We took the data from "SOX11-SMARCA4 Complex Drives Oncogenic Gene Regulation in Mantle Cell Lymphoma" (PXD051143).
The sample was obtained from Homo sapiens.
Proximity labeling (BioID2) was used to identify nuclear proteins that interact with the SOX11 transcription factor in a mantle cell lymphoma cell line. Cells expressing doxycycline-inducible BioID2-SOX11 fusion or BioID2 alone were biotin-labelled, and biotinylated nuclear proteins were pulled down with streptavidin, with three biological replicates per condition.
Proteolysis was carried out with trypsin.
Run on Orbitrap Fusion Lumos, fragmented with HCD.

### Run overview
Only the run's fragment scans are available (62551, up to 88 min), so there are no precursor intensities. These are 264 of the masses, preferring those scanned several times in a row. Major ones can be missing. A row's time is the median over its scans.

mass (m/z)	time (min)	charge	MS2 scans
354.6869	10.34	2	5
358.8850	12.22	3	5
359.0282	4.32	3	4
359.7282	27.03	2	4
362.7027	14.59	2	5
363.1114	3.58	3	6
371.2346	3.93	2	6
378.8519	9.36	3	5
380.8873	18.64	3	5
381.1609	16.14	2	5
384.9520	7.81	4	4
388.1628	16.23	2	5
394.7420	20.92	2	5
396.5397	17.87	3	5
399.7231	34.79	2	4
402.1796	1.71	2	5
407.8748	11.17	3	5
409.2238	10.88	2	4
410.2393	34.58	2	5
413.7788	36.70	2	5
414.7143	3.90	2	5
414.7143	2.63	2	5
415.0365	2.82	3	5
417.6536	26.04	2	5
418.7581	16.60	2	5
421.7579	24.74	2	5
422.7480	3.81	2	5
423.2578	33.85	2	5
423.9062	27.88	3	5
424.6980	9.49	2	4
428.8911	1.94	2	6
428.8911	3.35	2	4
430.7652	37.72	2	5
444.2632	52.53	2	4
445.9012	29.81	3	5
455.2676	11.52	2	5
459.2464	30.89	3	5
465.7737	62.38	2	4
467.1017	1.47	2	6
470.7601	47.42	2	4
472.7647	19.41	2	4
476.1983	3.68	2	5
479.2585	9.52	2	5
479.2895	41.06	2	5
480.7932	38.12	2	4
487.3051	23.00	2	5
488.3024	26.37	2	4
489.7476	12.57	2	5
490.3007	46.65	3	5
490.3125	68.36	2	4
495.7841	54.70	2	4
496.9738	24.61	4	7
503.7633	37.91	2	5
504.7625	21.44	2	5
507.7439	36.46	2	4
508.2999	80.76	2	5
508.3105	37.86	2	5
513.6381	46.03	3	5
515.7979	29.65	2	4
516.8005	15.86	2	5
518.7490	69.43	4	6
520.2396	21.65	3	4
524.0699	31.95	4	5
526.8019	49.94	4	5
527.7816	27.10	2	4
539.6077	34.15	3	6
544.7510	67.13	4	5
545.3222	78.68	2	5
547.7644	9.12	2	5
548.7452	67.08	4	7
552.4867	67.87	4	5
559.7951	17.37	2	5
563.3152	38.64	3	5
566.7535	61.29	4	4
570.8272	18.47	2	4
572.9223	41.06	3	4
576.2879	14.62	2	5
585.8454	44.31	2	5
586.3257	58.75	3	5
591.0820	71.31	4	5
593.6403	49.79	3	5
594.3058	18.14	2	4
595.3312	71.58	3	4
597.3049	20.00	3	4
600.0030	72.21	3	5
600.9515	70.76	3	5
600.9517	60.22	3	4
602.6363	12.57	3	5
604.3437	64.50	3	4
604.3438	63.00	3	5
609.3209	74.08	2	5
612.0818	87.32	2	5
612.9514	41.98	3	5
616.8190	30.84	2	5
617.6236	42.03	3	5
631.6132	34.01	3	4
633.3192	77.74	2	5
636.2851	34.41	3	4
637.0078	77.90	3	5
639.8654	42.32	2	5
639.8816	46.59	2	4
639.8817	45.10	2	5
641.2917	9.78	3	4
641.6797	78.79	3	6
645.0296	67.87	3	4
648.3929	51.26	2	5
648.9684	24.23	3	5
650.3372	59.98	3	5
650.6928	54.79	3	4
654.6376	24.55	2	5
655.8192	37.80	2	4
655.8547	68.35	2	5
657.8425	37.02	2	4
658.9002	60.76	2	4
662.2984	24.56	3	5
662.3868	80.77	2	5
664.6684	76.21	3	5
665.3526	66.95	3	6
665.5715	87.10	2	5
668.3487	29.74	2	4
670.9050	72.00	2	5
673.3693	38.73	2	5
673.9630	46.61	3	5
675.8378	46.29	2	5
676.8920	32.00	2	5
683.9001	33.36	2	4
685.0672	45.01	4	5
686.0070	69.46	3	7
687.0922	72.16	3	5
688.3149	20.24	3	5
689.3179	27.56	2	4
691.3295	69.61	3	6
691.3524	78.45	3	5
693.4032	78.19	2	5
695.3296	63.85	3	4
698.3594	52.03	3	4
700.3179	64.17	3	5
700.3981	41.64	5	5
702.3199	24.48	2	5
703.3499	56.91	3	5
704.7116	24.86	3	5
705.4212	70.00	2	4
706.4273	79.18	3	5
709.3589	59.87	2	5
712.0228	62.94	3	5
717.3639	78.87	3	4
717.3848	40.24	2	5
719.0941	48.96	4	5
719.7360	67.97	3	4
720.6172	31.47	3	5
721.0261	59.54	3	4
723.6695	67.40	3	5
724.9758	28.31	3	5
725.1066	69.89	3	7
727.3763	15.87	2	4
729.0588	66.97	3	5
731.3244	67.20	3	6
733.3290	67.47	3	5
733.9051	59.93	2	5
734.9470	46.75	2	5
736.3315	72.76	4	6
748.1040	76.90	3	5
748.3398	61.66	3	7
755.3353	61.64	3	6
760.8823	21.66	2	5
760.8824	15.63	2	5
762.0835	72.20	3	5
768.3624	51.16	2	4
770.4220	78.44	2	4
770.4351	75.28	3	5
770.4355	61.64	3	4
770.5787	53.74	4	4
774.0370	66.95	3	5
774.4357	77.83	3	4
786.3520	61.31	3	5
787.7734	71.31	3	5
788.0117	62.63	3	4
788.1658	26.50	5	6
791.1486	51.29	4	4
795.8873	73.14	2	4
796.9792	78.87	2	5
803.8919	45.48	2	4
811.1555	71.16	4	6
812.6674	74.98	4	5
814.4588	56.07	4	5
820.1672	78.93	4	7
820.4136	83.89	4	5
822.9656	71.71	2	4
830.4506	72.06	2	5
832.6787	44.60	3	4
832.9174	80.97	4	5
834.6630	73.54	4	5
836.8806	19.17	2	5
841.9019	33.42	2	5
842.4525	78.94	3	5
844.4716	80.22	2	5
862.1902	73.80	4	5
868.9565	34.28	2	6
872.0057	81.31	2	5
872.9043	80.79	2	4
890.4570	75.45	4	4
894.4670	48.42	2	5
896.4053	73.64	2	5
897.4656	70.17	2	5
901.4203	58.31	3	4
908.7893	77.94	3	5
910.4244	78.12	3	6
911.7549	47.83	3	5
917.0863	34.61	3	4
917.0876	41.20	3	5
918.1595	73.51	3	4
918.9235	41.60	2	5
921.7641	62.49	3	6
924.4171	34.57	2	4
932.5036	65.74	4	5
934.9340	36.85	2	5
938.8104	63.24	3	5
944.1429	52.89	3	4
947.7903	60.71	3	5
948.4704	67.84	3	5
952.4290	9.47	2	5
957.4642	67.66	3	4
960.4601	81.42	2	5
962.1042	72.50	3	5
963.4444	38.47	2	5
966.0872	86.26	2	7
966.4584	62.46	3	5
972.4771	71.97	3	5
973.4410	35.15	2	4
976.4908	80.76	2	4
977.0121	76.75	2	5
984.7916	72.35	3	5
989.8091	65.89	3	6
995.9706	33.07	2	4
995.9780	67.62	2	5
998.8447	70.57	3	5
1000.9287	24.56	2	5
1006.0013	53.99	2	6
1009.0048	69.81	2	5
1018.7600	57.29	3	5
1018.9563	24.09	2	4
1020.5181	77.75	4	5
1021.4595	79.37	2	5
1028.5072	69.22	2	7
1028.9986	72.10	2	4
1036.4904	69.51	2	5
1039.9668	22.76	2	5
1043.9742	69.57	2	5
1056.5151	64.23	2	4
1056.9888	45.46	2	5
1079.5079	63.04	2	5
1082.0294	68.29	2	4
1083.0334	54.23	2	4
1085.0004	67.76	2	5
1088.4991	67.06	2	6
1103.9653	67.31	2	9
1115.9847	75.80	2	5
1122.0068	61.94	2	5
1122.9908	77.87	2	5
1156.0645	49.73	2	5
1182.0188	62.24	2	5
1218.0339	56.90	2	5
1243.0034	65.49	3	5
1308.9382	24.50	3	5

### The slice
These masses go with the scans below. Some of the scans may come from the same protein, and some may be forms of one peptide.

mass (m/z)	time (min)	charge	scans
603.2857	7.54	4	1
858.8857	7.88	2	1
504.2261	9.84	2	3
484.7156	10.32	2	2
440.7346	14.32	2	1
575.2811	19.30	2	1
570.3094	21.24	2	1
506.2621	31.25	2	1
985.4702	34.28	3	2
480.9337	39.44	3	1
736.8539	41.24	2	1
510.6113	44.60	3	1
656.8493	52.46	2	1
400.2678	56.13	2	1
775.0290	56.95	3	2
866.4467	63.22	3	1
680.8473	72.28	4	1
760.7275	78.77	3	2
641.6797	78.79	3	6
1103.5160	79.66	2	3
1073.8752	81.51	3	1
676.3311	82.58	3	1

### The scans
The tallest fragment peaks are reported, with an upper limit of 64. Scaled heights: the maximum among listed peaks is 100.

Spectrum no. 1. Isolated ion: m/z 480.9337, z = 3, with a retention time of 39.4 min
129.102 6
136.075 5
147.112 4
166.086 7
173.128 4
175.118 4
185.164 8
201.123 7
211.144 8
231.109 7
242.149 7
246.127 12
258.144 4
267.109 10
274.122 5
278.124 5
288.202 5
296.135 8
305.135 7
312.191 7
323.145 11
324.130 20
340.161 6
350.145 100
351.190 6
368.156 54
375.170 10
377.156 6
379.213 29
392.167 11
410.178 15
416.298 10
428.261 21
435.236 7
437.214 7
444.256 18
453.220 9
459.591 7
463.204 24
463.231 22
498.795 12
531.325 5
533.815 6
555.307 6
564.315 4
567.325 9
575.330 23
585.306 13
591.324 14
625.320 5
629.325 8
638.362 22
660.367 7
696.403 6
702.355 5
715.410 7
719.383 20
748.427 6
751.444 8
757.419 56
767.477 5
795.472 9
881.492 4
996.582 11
Hits:
* C[Carbamidomethyl]LTPLVPEDLRK (very strong)
Protein: Double-strand-break repair protein rad21 homolog (RAD21, O60216)
Peak assignments: 757.42 (y6); 379.21 (y6(2+)); 575.33 (y10-H2O(2+)); 585.31 (b5); 246.13 (a2); 375.17 (b3); 416.30 (y3); 660.37 (y5); 312.19 (internal-LTP); 129.10 (y1-H2O); 533.82 (y9(2+)); 531.33 (y4); 274.12 (b2); 147.11 (y1)

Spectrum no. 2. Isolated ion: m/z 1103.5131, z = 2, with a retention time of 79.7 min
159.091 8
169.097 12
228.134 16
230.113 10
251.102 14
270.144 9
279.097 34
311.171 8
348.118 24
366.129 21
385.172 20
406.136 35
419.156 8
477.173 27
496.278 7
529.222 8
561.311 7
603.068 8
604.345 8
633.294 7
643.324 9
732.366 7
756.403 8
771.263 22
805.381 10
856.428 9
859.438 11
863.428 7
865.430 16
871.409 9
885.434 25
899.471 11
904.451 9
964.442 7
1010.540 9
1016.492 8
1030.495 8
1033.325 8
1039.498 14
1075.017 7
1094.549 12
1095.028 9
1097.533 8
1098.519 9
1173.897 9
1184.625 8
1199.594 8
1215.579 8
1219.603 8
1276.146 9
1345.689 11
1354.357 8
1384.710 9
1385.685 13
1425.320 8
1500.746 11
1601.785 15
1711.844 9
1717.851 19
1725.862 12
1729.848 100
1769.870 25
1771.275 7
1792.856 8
Hits: not identified

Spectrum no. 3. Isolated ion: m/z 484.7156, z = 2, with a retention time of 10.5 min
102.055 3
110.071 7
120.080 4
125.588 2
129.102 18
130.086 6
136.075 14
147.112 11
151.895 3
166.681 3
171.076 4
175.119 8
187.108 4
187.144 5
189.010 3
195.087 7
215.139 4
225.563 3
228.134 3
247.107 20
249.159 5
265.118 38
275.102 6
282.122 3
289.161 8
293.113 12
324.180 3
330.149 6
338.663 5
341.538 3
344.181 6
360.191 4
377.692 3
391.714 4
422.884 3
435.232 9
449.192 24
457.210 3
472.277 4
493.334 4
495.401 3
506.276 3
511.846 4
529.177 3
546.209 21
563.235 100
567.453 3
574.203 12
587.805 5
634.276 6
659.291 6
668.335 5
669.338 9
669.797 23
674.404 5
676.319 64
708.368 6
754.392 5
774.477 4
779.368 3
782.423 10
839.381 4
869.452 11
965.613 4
Hits:
* EYINC[Carbamidomethyl]NR (very strong)
Protein: SWI/SNF-related matrix-associated actin-dependent regulator of chromatin subfamily D member 2 (SMARCD2, Q92925)
Peak assignments: 563.24 (y4); 676.32 (y5); 265.12 (a2); 449.19 (y3); 546.21 (y4-NH3); 136.08 (imm. Y); 293.11 (b2); 175.12 (y1); 289.16 (y2); 659.29 (y5-NH3); 275.10 (b2-H2O); 330.15 (y5-NH3(2+)); 338.66 (y5(2+)); 839.38 (y6); 282.12 (y4(2+)); 102.06 (a1); 228.13 (internal-IN)

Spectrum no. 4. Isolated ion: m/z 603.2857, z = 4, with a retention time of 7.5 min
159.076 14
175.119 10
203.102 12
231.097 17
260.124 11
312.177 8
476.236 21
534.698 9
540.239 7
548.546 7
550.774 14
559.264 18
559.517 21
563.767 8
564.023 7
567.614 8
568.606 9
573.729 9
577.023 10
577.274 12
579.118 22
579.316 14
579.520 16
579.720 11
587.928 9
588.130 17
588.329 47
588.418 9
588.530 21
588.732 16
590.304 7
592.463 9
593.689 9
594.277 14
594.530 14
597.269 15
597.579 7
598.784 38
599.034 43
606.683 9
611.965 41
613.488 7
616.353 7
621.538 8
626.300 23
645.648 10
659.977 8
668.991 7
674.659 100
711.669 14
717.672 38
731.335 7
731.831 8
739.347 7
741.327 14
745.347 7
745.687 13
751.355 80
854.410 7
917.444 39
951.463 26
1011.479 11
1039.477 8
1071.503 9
Hits:
* SATESTPGERGEEKPLDGQEHR (very strong)
Protein: Chromodomain-helicase-DNA-binding protein 3 (CHD3, Q12873)
Peak assignments: 674.66 (y18(3+)); 751.36 (y20(3+)); 599.03 (p-NH3(4+)); 611.97 (y16(3+)); 917.44 (y16(2+)); 717.67 (y19(3+)); 598.78 (p-H2O(4+)); 951.46 (y8); 626.30 (y5); 476.24 (y8(2+)); 231.10 (internal-TE); 159.08 (b2); 741.33 (y6); 203.10 (internal-TE-CO); 260.12 (b3); 1011.48 (y18(2+)); 645.65 (y17(3+)); 175.12 (y1); 563.77 (y20(4+)); 312.18 (y2); 854.41 (y7); 564.02 (y20(4+) isotope)

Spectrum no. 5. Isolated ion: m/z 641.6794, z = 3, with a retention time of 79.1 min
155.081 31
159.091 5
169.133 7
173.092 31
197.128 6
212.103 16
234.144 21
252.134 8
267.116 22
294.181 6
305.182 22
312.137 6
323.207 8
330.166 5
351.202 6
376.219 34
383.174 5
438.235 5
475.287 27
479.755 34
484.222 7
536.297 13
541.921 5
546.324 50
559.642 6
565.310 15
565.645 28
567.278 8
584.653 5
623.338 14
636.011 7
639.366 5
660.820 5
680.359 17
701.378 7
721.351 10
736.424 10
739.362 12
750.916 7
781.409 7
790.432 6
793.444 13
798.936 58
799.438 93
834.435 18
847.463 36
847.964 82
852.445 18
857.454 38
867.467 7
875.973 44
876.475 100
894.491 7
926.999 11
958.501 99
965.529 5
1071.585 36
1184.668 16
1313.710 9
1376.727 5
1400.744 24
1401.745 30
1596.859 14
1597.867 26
Hits: no reliable match

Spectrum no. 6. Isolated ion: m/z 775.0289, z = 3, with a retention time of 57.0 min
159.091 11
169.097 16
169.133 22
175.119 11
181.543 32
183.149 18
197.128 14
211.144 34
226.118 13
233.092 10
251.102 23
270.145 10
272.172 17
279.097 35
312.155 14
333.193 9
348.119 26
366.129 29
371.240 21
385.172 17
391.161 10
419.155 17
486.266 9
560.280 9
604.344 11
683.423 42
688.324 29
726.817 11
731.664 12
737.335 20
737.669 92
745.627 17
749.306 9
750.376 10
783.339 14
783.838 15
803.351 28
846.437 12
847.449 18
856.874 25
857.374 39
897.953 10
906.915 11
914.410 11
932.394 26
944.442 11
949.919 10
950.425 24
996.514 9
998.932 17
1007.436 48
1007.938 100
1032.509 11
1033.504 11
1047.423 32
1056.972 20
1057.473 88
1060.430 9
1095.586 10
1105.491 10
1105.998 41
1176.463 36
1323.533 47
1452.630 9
Hits:
* LPVDSVFNKFEDEDSDDVPR (very strong)
Protein: RNA-binding protein 25 (RBM25, P49756)
Peak assignments: 1007.94 (y17(2+) isotope); 1007.44 (y17(2+)); 1323.53 (y11); 857.37 (y14(2+) isotope); 1176.46 (y10); 211.14 (b2); 1047.42 (y9); 688.32 (y6); 803.35 (y7); 932.39 (y8); 856.87 (y14(2+)); 371.24 (y3); 737.34 (y19(3+)); 1056.97 (y18(2+)); 183.15 (a2); 272.17 (y2); 998.93 (y17-NH3(2+)); 783.84 (y13(2+) isotope); 312.16 (internal-PVD); 783.34 (y13(2+)); 175.12 (y1); 1105.49 (y19(2+)); 949.92 (y16(2+)); 486.27 (y4)

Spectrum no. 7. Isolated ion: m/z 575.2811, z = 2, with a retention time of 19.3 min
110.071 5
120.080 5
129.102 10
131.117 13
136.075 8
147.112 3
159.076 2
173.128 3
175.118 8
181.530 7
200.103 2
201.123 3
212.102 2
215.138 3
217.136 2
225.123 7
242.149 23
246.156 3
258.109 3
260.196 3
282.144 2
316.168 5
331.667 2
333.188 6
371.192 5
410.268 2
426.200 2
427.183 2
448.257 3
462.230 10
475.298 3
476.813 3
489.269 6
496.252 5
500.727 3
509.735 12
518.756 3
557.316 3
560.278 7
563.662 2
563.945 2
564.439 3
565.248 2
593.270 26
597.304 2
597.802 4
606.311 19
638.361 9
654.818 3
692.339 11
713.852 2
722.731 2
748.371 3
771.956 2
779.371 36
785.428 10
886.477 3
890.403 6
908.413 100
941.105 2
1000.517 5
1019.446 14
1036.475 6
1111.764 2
Hits:
* LQESVMEASR (very strong)
Protein: Double-strand-break repair protein rad21 homolog (RAD21, O60216)
Peak assignments: 908.41 (y8); 779.37 (y7); 593.27 (y5); 242.15 (b2); 1019.45 (y9-NH3); 509.74 (y9-H2O(2+)); 692.34 (y6); 462.23 (y4); 175.12 (y1); 225.12 (b2-NH3); 1036.48 (y9); 333.19 (y3); 890.40 (y8-H2O); 371.19 (b3); 258.11 (internal-QE); 159.08 (internal-AS)

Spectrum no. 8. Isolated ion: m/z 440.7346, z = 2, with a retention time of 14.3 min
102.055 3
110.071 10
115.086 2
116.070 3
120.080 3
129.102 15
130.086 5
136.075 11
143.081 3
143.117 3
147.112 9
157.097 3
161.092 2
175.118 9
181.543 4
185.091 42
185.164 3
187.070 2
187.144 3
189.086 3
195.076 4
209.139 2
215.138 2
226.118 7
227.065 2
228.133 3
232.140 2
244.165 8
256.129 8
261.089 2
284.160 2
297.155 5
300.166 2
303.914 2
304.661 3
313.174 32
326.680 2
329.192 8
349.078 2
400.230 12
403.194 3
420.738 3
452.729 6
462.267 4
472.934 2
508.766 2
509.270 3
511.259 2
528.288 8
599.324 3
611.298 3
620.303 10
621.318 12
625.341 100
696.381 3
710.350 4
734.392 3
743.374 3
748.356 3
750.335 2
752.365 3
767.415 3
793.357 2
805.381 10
Hits:
* [Acetyl]-AAAPQAPGR (very strong)
Protein: Ribonuclease P protein subunit p38 (RPP38, P78345)
Peak assignments: 625.34 (y6); 185.09 (b2); 313.17 (y6(2+)); 400.23 (y4); 175.12 (y1); 528.29 (y5); 256.13 (b3); 329.19 (y3); 226.12 (internal-PQ); 297.16 (internal-APQ); 157.10 (a2); 304.66 (y6-NH3(2+)); 228.13 (a3); 767.42 (y8); 696.38 (y7); 143.08 (internal-AA); 115.09 (internal-AA-CO); 511.26 (y5-NH3); 232.14 (y2)

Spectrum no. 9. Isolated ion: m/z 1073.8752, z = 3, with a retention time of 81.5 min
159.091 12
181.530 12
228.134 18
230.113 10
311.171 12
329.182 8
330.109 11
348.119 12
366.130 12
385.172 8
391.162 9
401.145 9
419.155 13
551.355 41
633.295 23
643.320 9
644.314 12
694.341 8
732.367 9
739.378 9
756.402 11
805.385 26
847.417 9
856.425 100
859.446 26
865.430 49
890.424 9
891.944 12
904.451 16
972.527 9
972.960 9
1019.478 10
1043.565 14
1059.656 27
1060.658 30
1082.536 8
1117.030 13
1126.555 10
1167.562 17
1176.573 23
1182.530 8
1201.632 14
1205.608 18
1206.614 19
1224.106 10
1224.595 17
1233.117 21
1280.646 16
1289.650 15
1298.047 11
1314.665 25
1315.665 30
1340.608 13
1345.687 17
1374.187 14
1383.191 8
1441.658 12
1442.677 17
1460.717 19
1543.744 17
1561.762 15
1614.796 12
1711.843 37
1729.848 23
Hits: none found

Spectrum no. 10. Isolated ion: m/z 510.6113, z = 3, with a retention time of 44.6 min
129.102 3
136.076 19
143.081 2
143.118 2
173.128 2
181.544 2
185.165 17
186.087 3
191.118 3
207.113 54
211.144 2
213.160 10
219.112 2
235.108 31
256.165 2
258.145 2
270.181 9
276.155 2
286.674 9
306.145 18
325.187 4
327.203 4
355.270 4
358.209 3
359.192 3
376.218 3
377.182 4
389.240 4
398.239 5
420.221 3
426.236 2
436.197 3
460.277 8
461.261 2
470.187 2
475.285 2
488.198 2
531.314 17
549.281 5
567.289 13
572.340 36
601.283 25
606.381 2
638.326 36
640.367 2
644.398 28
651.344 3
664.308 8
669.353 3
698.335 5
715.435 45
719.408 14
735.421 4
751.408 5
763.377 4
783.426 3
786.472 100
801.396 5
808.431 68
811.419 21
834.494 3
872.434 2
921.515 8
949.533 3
Hits:
* KDEDIPLFPVQTK (very strong)
Protein: ATP-dependent RNA helicase DDX24 (DDX24, Q9GZR7)
Peak assignments: 572.34 (y5); 601.28 (b5); 811.42 (b7); 719.41 (y6); 286.67 (y5(2+)); 698.34 (b6); 376.22 (y3); 783.43 (a7); 129.10 (y1-H2O); 358.21 (y3-H2O); 359.19 (y3-NH3); 488.20 (b4); 475.29 (y4); 470.19 (b4-H2O)
Probably co-isolated: AYAALAALEK (2+), giving 235.11 (b2); 276.16 (y2); 306.15 (b3); 377.18 (b4); 389.24 (y3); 460.28 (y4); 531.31 (y5); 644.40 (y6); 715.44 (y7); 786.47 (y8); 949.53 (y9)

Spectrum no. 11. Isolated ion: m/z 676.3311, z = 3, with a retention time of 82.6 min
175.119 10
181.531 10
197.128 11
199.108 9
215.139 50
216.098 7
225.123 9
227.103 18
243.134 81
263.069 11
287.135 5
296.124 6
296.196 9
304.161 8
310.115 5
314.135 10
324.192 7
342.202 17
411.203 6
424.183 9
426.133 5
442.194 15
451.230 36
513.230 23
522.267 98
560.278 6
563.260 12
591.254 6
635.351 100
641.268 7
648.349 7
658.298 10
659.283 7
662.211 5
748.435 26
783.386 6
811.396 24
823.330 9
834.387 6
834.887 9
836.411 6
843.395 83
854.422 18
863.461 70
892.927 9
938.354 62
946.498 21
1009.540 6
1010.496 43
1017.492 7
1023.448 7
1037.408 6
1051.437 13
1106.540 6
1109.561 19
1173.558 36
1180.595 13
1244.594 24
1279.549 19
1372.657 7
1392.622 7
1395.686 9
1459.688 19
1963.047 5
Hits:
* ELVPESQAYM[Oxidation]DLLAFER (very strong)
Protein: SWI/SNF-related matrix-associated actin-dependent regulator of chromatin subfamily D member 2 (SMARCD2, Q92925) (or a close relative)
Peak assignments: 635.35 (y5); 522.27 (y4); 843.40 (y14(2+)); 243.13 (b2); 863.46 (y7); 215.14 (a2); 1010.50 (y8); 1173.56 (y9); 451.23 (y3); 748.44 (y6); 811.40 (y14-CH4SO(2+)); 1244.59 (y10); 513.23 (internal-PESQA); 946.50 (y8-CH4SO); 1109.56 (y9-CH4SO); 1459.69 (y12); 1279.55 (b11); 854.42 (b8); 227.10 (internal-PE); 342.20 (b3); 442.19 (internal-PESQ); 1180.60 (y10-CH4SO); 263.07 (internal-M[Oxidation]D); 197.13 (internal-VP); 175.12 (y1); 314.14 (internal-PES); 225.12 (b2-H2O); 199.11 (internal-PE-CO); 834.89 (y14-NH3(2+)); 1395.69 (y12-CH4SO); 892.93 (y15(2+)); 304.16 (y2); 1392.62 (b12); 324.19 (b3-H2O); 216.10 (internal-SQ); 1017.49 (b9); 1372.66 (y11); 783.39 (b7); 296.12 (internal-PES-H2O); 836.41 (b8-H2O); 834.39 (y14-H2O(2+)); 287.14 (y2-NH3); 426.13 (internal-YM[Oxidation]D)

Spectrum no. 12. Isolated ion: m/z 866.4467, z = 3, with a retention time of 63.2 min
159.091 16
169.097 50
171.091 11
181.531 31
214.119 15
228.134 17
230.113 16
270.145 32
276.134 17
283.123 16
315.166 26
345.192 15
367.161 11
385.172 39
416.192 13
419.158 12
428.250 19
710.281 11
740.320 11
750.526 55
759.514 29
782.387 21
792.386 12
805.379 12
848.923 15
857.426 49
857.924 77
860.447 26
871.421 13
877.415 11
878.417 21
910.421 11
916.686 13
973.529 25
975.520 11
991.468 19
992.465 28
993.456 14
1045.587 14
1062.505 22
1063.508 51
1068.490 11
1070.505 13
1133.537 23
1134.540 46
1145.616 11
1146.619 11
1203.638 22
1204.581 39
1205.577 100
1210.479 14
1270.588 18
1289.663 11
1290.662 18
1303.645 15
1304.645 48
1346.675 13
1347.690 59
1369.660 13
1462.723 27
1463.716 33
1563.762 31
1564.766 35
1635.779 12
Hits: unknown
Several fragments fit a peptide of similar m/z: VNTLVAAANSLDNLC[Carbamidomethyl]R (2+), giving 214.12 (b2); 315.17 (b3); 428.25 (b4); 877.42 (y7); 991.47 (y8); 1062.51 (y9); 1133.54 (y10); 1204.58 (y11); 1303.65 (y12)

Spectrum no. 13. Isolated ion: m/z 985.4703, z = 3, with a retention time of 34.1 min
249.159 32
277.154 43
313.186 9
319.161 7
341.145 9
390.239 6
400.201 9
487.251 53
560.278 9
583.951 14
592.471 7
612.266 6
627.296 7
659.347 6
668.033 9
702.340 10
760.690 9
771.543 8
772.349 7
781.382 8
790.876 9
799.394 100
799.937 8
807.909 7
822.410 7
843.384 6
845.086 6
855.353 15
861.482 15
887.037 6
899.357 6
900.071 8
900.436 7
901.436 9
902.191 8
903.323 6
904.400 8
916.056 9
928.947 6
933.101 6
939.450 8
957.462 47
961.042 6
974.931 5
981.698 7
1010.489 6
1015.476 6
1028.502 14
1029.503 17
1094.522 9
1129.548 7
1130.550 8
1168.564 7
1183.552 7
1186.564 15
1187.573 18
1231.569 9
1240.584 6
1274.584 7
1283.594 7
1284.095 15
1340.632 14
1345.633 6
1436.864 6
Hits:
* IYISNTFSPSKAEGDSAGTAGTPGGTPAGDK (strong)
Protein: SWI/SNF-related matrix-associated actin-dependent regulator of chromatin subfamily D member 2 (SMARCD2, Q92925)
Peak assignments: 799.39 (y9); 487.25 (y5); 957.46 (y11); 277.15 (b2); 249.16 (a2); 1187.57 (y14 isotope); 1029.50 (y12 isotope); 1186.56 (y14); 1028.50 (y12); 702.34 (y8); 313.19 (internal-PSK); 400.20 (y9(2+)); 341.15 (internal-PAGD); 939.45 (y11-H2O); 781.38 (y9-H2O); 1130.55 (y13 isotope); 319.16 (y3); 1274.58 (b27-NH3(2+)); 1168.56 (y14-H2O); 900.44 (y10); 1129.55 (y13); 822.41 (b7-NH3); 1240.58 (y15-NH3); 390.24 (b3); 1010.49 (y12-H2O)

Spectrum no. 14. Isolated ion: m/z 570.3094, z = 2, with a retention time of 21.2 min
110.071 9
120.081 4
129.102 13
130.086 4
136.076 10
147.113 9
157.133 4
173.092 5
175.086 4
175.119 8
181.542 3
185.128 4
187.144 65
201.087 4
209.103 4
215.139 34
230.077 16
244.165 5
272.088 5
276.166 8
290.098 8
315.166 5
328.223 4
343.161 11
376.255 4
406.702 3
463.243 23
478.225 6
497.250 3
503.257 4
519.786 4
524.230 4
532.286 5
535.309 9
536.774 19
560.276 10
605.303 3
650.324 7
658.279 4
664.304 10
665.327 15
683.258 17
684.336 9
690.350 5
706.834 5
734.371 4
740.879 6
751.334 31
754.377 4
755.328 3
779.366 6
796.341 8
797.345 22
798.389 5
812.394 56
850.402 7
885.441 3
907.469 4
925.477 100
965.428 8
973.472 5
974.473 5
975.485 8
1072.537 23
Hits:
* TIIFC[Carbamidomethyl]ETKK (very strong)
Protein: Nucleolar RNA helicase 2 (DDX21, Q9NR30)
Peak assignments: 925.48 (y7); 187.14 (a2); 812.39 (y6); 215.14 (b2); 463.24 (y7(2+)); 665.33 (y5); 129.10 (y1-H2O); 147.11 (y1); 130.09 (y1-NH3); 907.47 (y7-H2O); 120.08 (imm. F); 519.79 (y8(2+)); 376.26 (y3); 328.22 (b3); 406.70 (y6(2+))
Probably co-isolated: NDIASHPPVEGSYAPR (3+), giving 175.12 (y1); 230.08 (b2); 343.16 (b3); 650.32 (y6); 779.37 (y7); 975.49 (y9); 1072.54 (y10)

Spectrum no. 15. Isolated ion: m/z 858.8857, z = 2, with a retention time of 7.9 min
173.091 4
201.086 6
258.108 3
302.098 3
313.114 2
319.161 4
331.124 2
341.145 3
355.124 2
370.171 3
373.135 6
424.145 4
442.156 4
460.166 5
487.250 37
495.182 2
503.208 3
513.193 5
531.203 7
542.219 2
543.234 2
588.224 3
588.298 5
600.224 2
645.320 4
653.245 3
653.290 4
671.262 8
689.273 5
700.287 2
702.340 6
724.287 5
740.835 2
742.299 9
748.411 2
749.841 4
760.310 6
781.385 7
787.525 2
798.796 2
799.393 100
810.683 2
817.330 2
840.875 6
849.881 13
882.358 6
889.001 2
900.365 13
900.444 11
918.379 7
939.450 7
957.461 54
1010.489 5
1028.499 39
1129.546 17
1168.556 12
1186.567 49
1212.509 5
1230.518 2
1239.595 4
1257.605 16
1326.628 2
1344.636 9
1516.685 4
Relative to scan 13, this peptide measures about 1237.63 Da lighter. Recurring here: scan 13's y5, y8, y9, y10, y11, y12, y13 and y14.
Hits:
* AEGDSAGTAGTPGGTPAGDK (very strong)
Protein: SWI/SNF-related matrix-associated actin-dependent regulator of chromatin subfamily D member 2 (SMARCD2, Q92925)
Peak assignments: 799.39 (y9); 957.46 (y11); 1186.57 (y14); 1028.50 (y12); 487.25 (y5); 1129.55 (y13); 1257.61 (y15); 900.37 (b11-H2O); 849.88 (p-H2O(2+)); 1168.56 (y14-H2O); 900.44 (y10); 1344.64 (y16); 742.30 (b9-H2O); 671.26 (b8-H2O); 918.38 (b11); 939.45 (y11-H2O); 781.39 (y9-H2O); 531.20 (b6); 201.09 (b2); 702.34 (y8); 760.31 (b9); 373.14 (b4); 513.19 (b6-H2O); 1212.51 (b15-H2O); 588.30 (y6); 689.27 (b8); 460.17 (b5); 1010.49 (y12-H2O); 319.16 (y3); 645.32 (y7); 749.84 (y18-H2O(2+)); 442.16 (b5-H2O); 1239.60 (y15-H2O); 1516.69 (y18); 173.09 (a2); 503.21 (a6); 302.10 (internal-EGD); 588.22 (b7); 341.15 (internal-PAGD); 258.11 (b3); 1230.52 (b15); 1326.63 (y16-H2O); 817.33 (b10); 355.12 (b4-H2O); 331.12 (internal-GDSA)

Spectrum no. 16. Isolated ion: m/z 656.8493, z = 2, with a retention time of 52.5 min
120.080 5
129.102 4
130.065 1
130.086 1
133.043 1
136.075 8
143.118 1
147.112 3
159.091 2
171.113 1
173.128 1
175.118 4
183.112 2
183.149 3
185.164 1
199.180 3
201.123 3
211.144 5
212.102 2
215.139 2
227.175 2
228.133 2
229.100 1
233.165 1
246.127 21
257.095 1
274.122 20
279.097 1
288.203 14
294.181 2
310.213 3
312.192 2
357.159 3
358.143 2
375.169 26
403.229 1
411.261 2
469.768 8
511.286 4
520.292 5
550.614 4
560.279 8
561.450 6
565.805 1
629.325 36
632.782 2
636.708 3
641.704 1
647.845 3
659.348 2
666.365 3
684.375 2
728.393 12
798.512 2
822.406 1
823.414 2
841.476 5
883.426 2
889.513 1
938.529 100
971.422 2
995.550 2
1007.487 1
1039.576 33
Against scan 1, the neutral mass is about 128.10 Da lighter. Shared peaks include that scan's b2 and b3. Moved by the same mass, divided by the ion's charge: that scan's y3 to 288.20 (y2 here), y4 to 403.23 (y3 here), y6 to 629.33 (y5 here), y9(2+) to 469.77 (y8(2+) here).
Hits:
* C[Carbamidomethyl]LTPLVPEDLR (very strong)
Protein: Double-strand-break repair protein rad21 homolog (RAD21, O60216)
Peak assignments: 938.53 (y8); 629.33 (y5); 1039.58 (y9); 375.17 (b3); 246.13 (a2); 274.12 (b2); 288.20 (y2); 728.39 (y6); 469.77 (y8(2+)); 841.48 (y7); 211.14 (internal-PL); 520.29 (y9(2+)); 511.29 (y9-H2O(2+)); 175.12 (y1); 357.16 (b3-H2O); 183.15 (internal-PL-CO); 647.85 (p-H2O(2+)); 666.37 (b6-H2O); 310.21 (internal-PLV); 215.14 (internal-LT); 312.19 (internal-LTP); 294.18 (internal-LTP-H2O); 684.38 (b6); 411.26 (internal-TPLV); 403.23 (y3); 133.04 (a1); 1007.49 (b9-H2O)

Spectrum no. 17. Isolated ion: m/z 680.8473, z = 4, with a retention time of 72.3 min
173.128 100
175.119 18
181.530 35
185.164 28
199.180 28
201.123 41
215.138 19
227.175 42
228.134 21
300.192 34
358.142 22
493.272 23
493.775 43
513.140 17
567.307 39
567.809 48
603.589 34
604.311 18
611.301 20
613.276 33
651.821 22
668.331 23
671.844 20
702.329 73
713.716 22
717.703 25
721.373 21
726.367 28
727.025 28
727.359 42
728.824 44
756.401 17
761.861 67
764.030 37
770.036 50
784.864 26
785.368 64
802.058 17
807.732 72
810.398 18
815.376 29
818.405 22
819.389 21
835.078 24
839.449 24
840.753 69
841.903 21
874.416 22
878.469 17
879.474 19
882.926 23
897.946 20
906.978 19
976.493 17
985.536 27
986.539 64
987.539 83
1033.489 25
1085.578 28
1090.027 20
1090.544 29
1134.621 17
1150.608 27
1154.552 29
Hits:
* SLVIELDK[Carboxymethyl]ELYGPDNHLVEWHR (moderate)
Protein: SWI/SNF-related matrix-associated actin-dependent regulator of chromatin subfamily D member 2 (SMARCD2, Q92925), if the peptide is right
Peak assignments: 173.13 (a2); 807.73 (y19(3+)); 840.75 (y20(3+)); 761.86 (y12(2+)); 770.04 (y18(3+)); 727.36 (y17(3+) isotope); 201.12 (b2); 300.19 (b3); 1090.54 (y8); 1154.55 (y18(2+)); 727.03 (y17(3+)); 1085.58 (b9); 726.37 (y5); 1033.49 (y16(2+)); 839.45 (y6); 882.93 (y14(2+)); 874.42 (y14-NH3(2+)); 651.82 (y10(2+)); 818.41 (y13(2+)); 1090.03 (y17(2+)); 175.12 (y1)

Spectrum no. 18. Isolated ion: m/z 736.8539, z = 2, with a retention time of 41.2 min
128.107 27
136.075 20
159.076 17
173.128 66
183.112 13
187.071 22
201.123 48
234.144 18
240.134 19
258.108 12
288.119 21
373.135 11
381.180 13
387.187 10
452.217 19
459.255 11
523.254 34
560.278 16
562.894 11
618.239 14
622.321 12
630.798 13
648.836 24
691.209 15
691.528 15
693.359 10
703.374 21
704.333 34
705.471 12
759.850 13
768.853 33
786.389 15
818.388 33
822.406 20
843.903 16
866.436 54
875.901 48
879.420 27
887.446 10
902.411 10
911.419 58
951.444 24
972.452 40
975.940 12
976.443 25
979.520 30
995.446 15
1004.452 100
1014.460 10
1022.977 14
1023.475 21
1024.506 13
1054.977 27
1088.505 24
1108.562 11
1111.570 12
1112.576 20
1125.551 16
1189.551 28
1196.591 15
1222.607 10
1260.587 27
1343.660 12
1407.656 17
Hits:
* YSNELYELQASR (strong)
Protein: Host cell factor 2 (HCFC2, Q9Y5Z7)
Peak assignments: 866.44 (y7); 979.52 (y8); 703.37 (y6); 136.08 (imm. Y); 1108.56 (y9); 1222.61 (y10)

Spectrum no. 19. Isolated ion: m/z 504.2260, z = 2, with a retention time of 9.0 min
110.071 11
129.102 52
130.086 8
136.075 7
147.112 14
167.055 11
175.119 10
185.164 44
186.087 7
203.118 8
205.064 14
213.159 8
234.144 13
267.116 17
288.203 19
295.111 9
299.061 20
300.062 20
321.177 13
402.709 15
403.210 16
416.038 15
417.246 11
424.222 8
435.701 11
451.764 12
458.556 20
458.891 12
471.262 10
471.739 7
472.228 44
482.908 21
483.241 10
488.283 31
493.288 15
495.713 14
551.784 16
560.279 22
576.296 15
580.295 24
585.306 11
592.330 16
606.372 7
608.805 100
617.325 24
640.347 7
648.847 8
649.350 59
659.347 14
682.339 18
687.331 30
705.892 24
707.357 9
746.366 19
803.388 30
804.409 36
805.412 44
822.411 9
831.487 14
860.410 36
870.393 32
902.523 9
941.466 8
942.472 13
Hits:
* M[Oxidation]GGEEAEIR (very strong)
Protein: ATP-dependent RNA helicase A (DHX9, Q08211)
Peak assignments: 472.23 (p-CH4SO(2+)); 860.41 (y8); 488.28 (y4); 803.39 (y7); 617.33 (y5); 288.20 (y2); 746.37 (y6); 495.71 (p-NH3(2+)); 205.06 (b2); 417.25 (y3); 175.12 (y1)
Probably co-isolated: VLKQVHPDTGISSK (3+), giving 147.11 (y1); 213.16 (b2); 234.14 (y2); 321.18 (y3); 592.33 (y6); 707.36 (y7); 804.41 (y8); 941.47 (y9)

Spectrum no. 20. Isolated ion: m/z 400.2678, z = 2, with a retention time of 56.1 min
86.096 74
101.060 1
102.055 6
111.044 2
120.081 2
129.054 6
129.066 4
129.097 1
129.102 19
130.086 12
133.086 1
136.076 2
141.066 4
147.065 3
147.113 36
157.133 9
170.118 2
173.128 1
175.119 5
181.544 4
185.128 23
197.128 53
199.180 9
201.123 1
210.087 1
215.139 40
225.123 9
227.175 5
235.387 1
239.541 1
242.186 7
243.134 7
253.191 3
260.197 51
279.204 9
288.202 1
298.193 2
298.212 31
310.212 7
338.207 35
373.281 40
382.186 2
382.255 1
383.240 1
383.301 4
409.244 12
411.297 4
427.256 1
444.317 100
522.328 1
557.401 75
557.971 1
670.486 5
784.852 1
Hits:
* ELLALLK (very strong)
Protein: Ubiquitin carboxyl-terminal hydrolase BAP1 (BAP1, Q92560) (or a close relative)
Peak assignments: 444.32 (y4); 557.40 (y5); 86.10 (imm. L/I); 260.20 (y2); 373.28 (y3); 215.14 (a2); 147.11 (y1); 338.21 (b3-H2O); 298.21 (internal-LLA); 185.13 (internal-LA); 129.10 (y1-H2O); 409.24 (b4-H2O); 130.09 (y1-NH3); 157.13 (internal-LA-CO); 279.20 (y5(2+)); 225.12 (b2-H2O); 199.18 (internal-LL-CO); 242.19 (y2-H2O); 243.13 (b2); 102.06 (a1); 670.49 (y6); 227.18 (internal-LL); 411.30 (internal-LLAL); 427.26 (b4); 522.33 (b5-H2O)

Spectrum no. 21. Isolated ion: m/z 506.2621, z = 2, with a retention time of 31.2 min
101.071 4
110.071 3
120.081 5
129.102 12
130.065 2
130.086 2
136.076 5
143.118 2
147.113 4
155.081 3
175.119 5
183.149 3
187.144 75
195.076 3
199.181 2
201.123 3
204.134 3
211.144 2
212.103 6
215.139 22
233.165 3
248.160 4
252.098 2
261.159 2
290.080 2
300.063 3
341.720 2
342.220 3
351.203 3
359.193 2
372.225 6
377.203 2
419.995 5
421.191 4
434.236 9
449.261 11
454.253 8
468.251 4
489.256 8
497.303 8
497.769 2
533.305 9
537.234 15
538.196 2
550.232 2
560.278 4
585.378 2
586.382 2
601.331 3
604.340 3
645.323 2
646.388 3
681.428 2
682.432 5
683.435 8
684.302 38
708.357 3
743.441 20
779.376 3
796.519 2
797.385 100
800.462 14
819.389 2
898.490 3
Compared with scan 14, this peptide measures about 128.09 Da lighter. The peaks in common include scan 14's b2 and y1. Moved by the same mass: that scan's y3 to 248.16 (y2 here), y5 to 537.23 (y4 here), y6 to 684.30 (y5 here), y7 to 797.39 (y6 here).
Hits:
* TIIFC[Carbamidomethyl]ETK (very strong)
Protein: Nucleolar RNA helicase 2 (DDX21, Q9NR30)
Peak assignments: 797.39 (y6); 187.14 (a2); 684.30 (y5); 215.14 (b2); 537.23 (y4); 129.10 (y1-H2O); 120.08 (imm. F); 147.11 (y1); 248.16 (y2); 421.19 (internal-IFC[Carbamidomethyl]); 233.17 (internal-IF-CO); 779.38 (y6-H2O); 290.08 (internal-C[Carbamidomethyl]E); 377.20 (y3); 550.23 (internal-IFC[Carbamidomethyl]E); 261.16 (internal-IF); 359.19 (y3-H2O); 130.09 (y1-NH3); 538.20 (internal-FC[Carbamidomethyl]ET)

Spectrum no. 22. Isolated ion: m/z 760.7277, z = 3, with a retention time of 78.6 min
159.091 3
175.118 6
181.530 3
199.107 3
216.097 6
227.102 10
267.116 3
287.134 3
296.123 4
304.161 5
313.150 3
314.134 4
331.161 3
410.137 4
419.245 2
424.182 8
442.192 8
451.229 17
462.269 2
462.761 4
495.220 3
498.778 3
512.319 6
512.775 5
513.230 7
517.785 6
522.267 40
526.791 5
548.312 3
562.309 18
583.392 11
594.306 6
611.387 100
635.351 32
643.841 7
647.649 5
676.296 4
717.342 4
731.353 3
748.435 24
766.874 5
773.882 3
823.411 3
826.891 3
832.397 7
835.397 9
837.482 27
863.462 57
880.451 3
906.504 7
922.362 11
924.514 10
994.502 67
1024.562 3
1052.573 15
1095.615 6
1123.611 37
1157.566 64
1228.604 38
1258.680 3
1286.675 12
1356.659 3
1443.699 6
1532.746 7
Compared with scan 11, this peptide measures about 253.19 Da heavier. Recurring here: that scan's y1, y2, y3, y4, y5, y6 and y7. Moved by the same mass: scan 11's b11 to 1532.75 (b13 here).
Hits:
* IRELVPESQAYMDLLAFER (very strong)
Protein: SWI/SNF-related matrix-associated actin-dependent regulator of chromatin subfamily D member 2 (SMARCD2, Q92925) (or a close relative)
Peak assignments: 611.39 (b5); 994.50 (y8); 1157.57 (y9); 863.46 (y7); 522.27 (y4); 1228.60 (y10); 1123.61 (b10); 635.35 (y5); 837.48 (b7); 748.44 (y6); 562.31 (b10(2+)); 451.23 (y3); 1052.57 (b9); 1286.68 (b11); 583.39 (a5); 227.10 (internal-PE); 924.51 (b8); 835.40 (y14(2+)); 442.19 (internal-PESQ); 643.84 (b11(2+)); 513.23 (internal-PESQA); 1532.75 (b13); 906.50 (b8-H2O); 517.79 (b9-H2O(2+)); 1095.62 (a10); 175.12 (y1); 1443.70 (y12); 216.10 (internal-SQ); 512.32 (b4); 526.79 (b9(2+)); 766.87 (b13(2+)); 304.16 (y2); 676.30 (internal-PESQAY); 314.13 (internal-PES); 410.14 (internal-YMD); 462.76 (b8(2+)); 296.12 (internal-PES-H2O); 199.11 (internal-PE-CO); 287.13 (y2-NH3); 1356.66 (y11); 823.41 (b14(2+)); 826.89 (y14-NH3(2+)); 1258.68 (a11); 419.25 (b7(2+))

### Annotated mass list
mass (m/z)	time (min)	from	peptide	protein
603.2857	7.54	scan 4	SATESTPGERGEEKPLDGQEHR	CHD3
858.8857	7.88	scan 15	AEGDSAGTAGTPGGTPAGDK	SMARCD2
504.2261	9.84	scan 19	M[Oxidation]GGEEAEIR	DHX9
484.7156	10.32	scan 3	EYINC[Carbamidomethyl]NR	SMARCD2
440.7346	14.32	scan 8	[Acetyl]-AAAPQAPGR	RPP38
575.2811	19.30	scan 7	LQESVMEASR	RAD21
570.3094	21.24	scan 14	TIIFC[Carbamidomethyl]ETKK	DDX21
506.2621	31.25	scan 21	TIIFC[Carbamidomethyl]ETK	DDX21
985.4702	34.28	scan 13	IYISNTFSPSKAEGDSAGTAGTPGGTPAGDK	SMARCD2
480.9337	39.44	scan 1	C[Carbamidomethyl]LTPLVPEDLRK	RAD21
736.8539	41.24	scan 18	YSNELYELQASR	HCFC2
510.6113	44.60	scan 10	KDEDIPLFPVQTK	DDX24
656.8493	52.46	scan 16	C[Carbamidomethyl]LTPLVPEDLR	RAD21
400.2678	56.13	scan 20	ELLALLK	BAP1 (or a close relative)
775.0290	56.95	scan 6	LPVDSVFNKFEDEDSDDVPR	RBM25
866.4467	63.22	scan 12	unknown	-
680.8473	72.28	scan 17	SLVIELDK[Carboxymethyl]ELYGPDNHLVEWHR (uncertain)	SMARCD2, if the peptide is right
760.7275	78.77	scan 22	IRELVPESQAYMDLLAFER	SMARCD2 (or a close relative)
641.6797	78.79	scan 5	unknown	-
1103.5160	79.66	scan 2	unknown	-
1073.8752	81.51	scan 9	unknown	-
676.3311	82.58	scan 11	ELVPESQAYM[Oxidation]DLLAFER	SMARCD2 (or a close relative)

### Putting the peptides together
- Scans 1, 7 and 16: 3 peptides of Double-strand-break repair protein rad21 homolog (RAD21, O60216). These scans cover residues 392-403 and 451-460 of its 631 residues.
- Scans 3, 11, 13, 15 and 22: 5 peptides of SWI/SNF-related matrix-associated actin-dependent regulator of chromatin subfamily D member 2 (SMARCD2, Q92925). These scans cover residues 149-167, 196-226 and 351-357 of its 531 residues. 2 of the peptides could also come from a close relative. Scan 17 may belong here too.
- Scans 14 and 21: 2 peptides of Nucleolar RNA helicase 2 (DDX21, Q9NR30). These scans cover residues 441-449 of its 783 residues.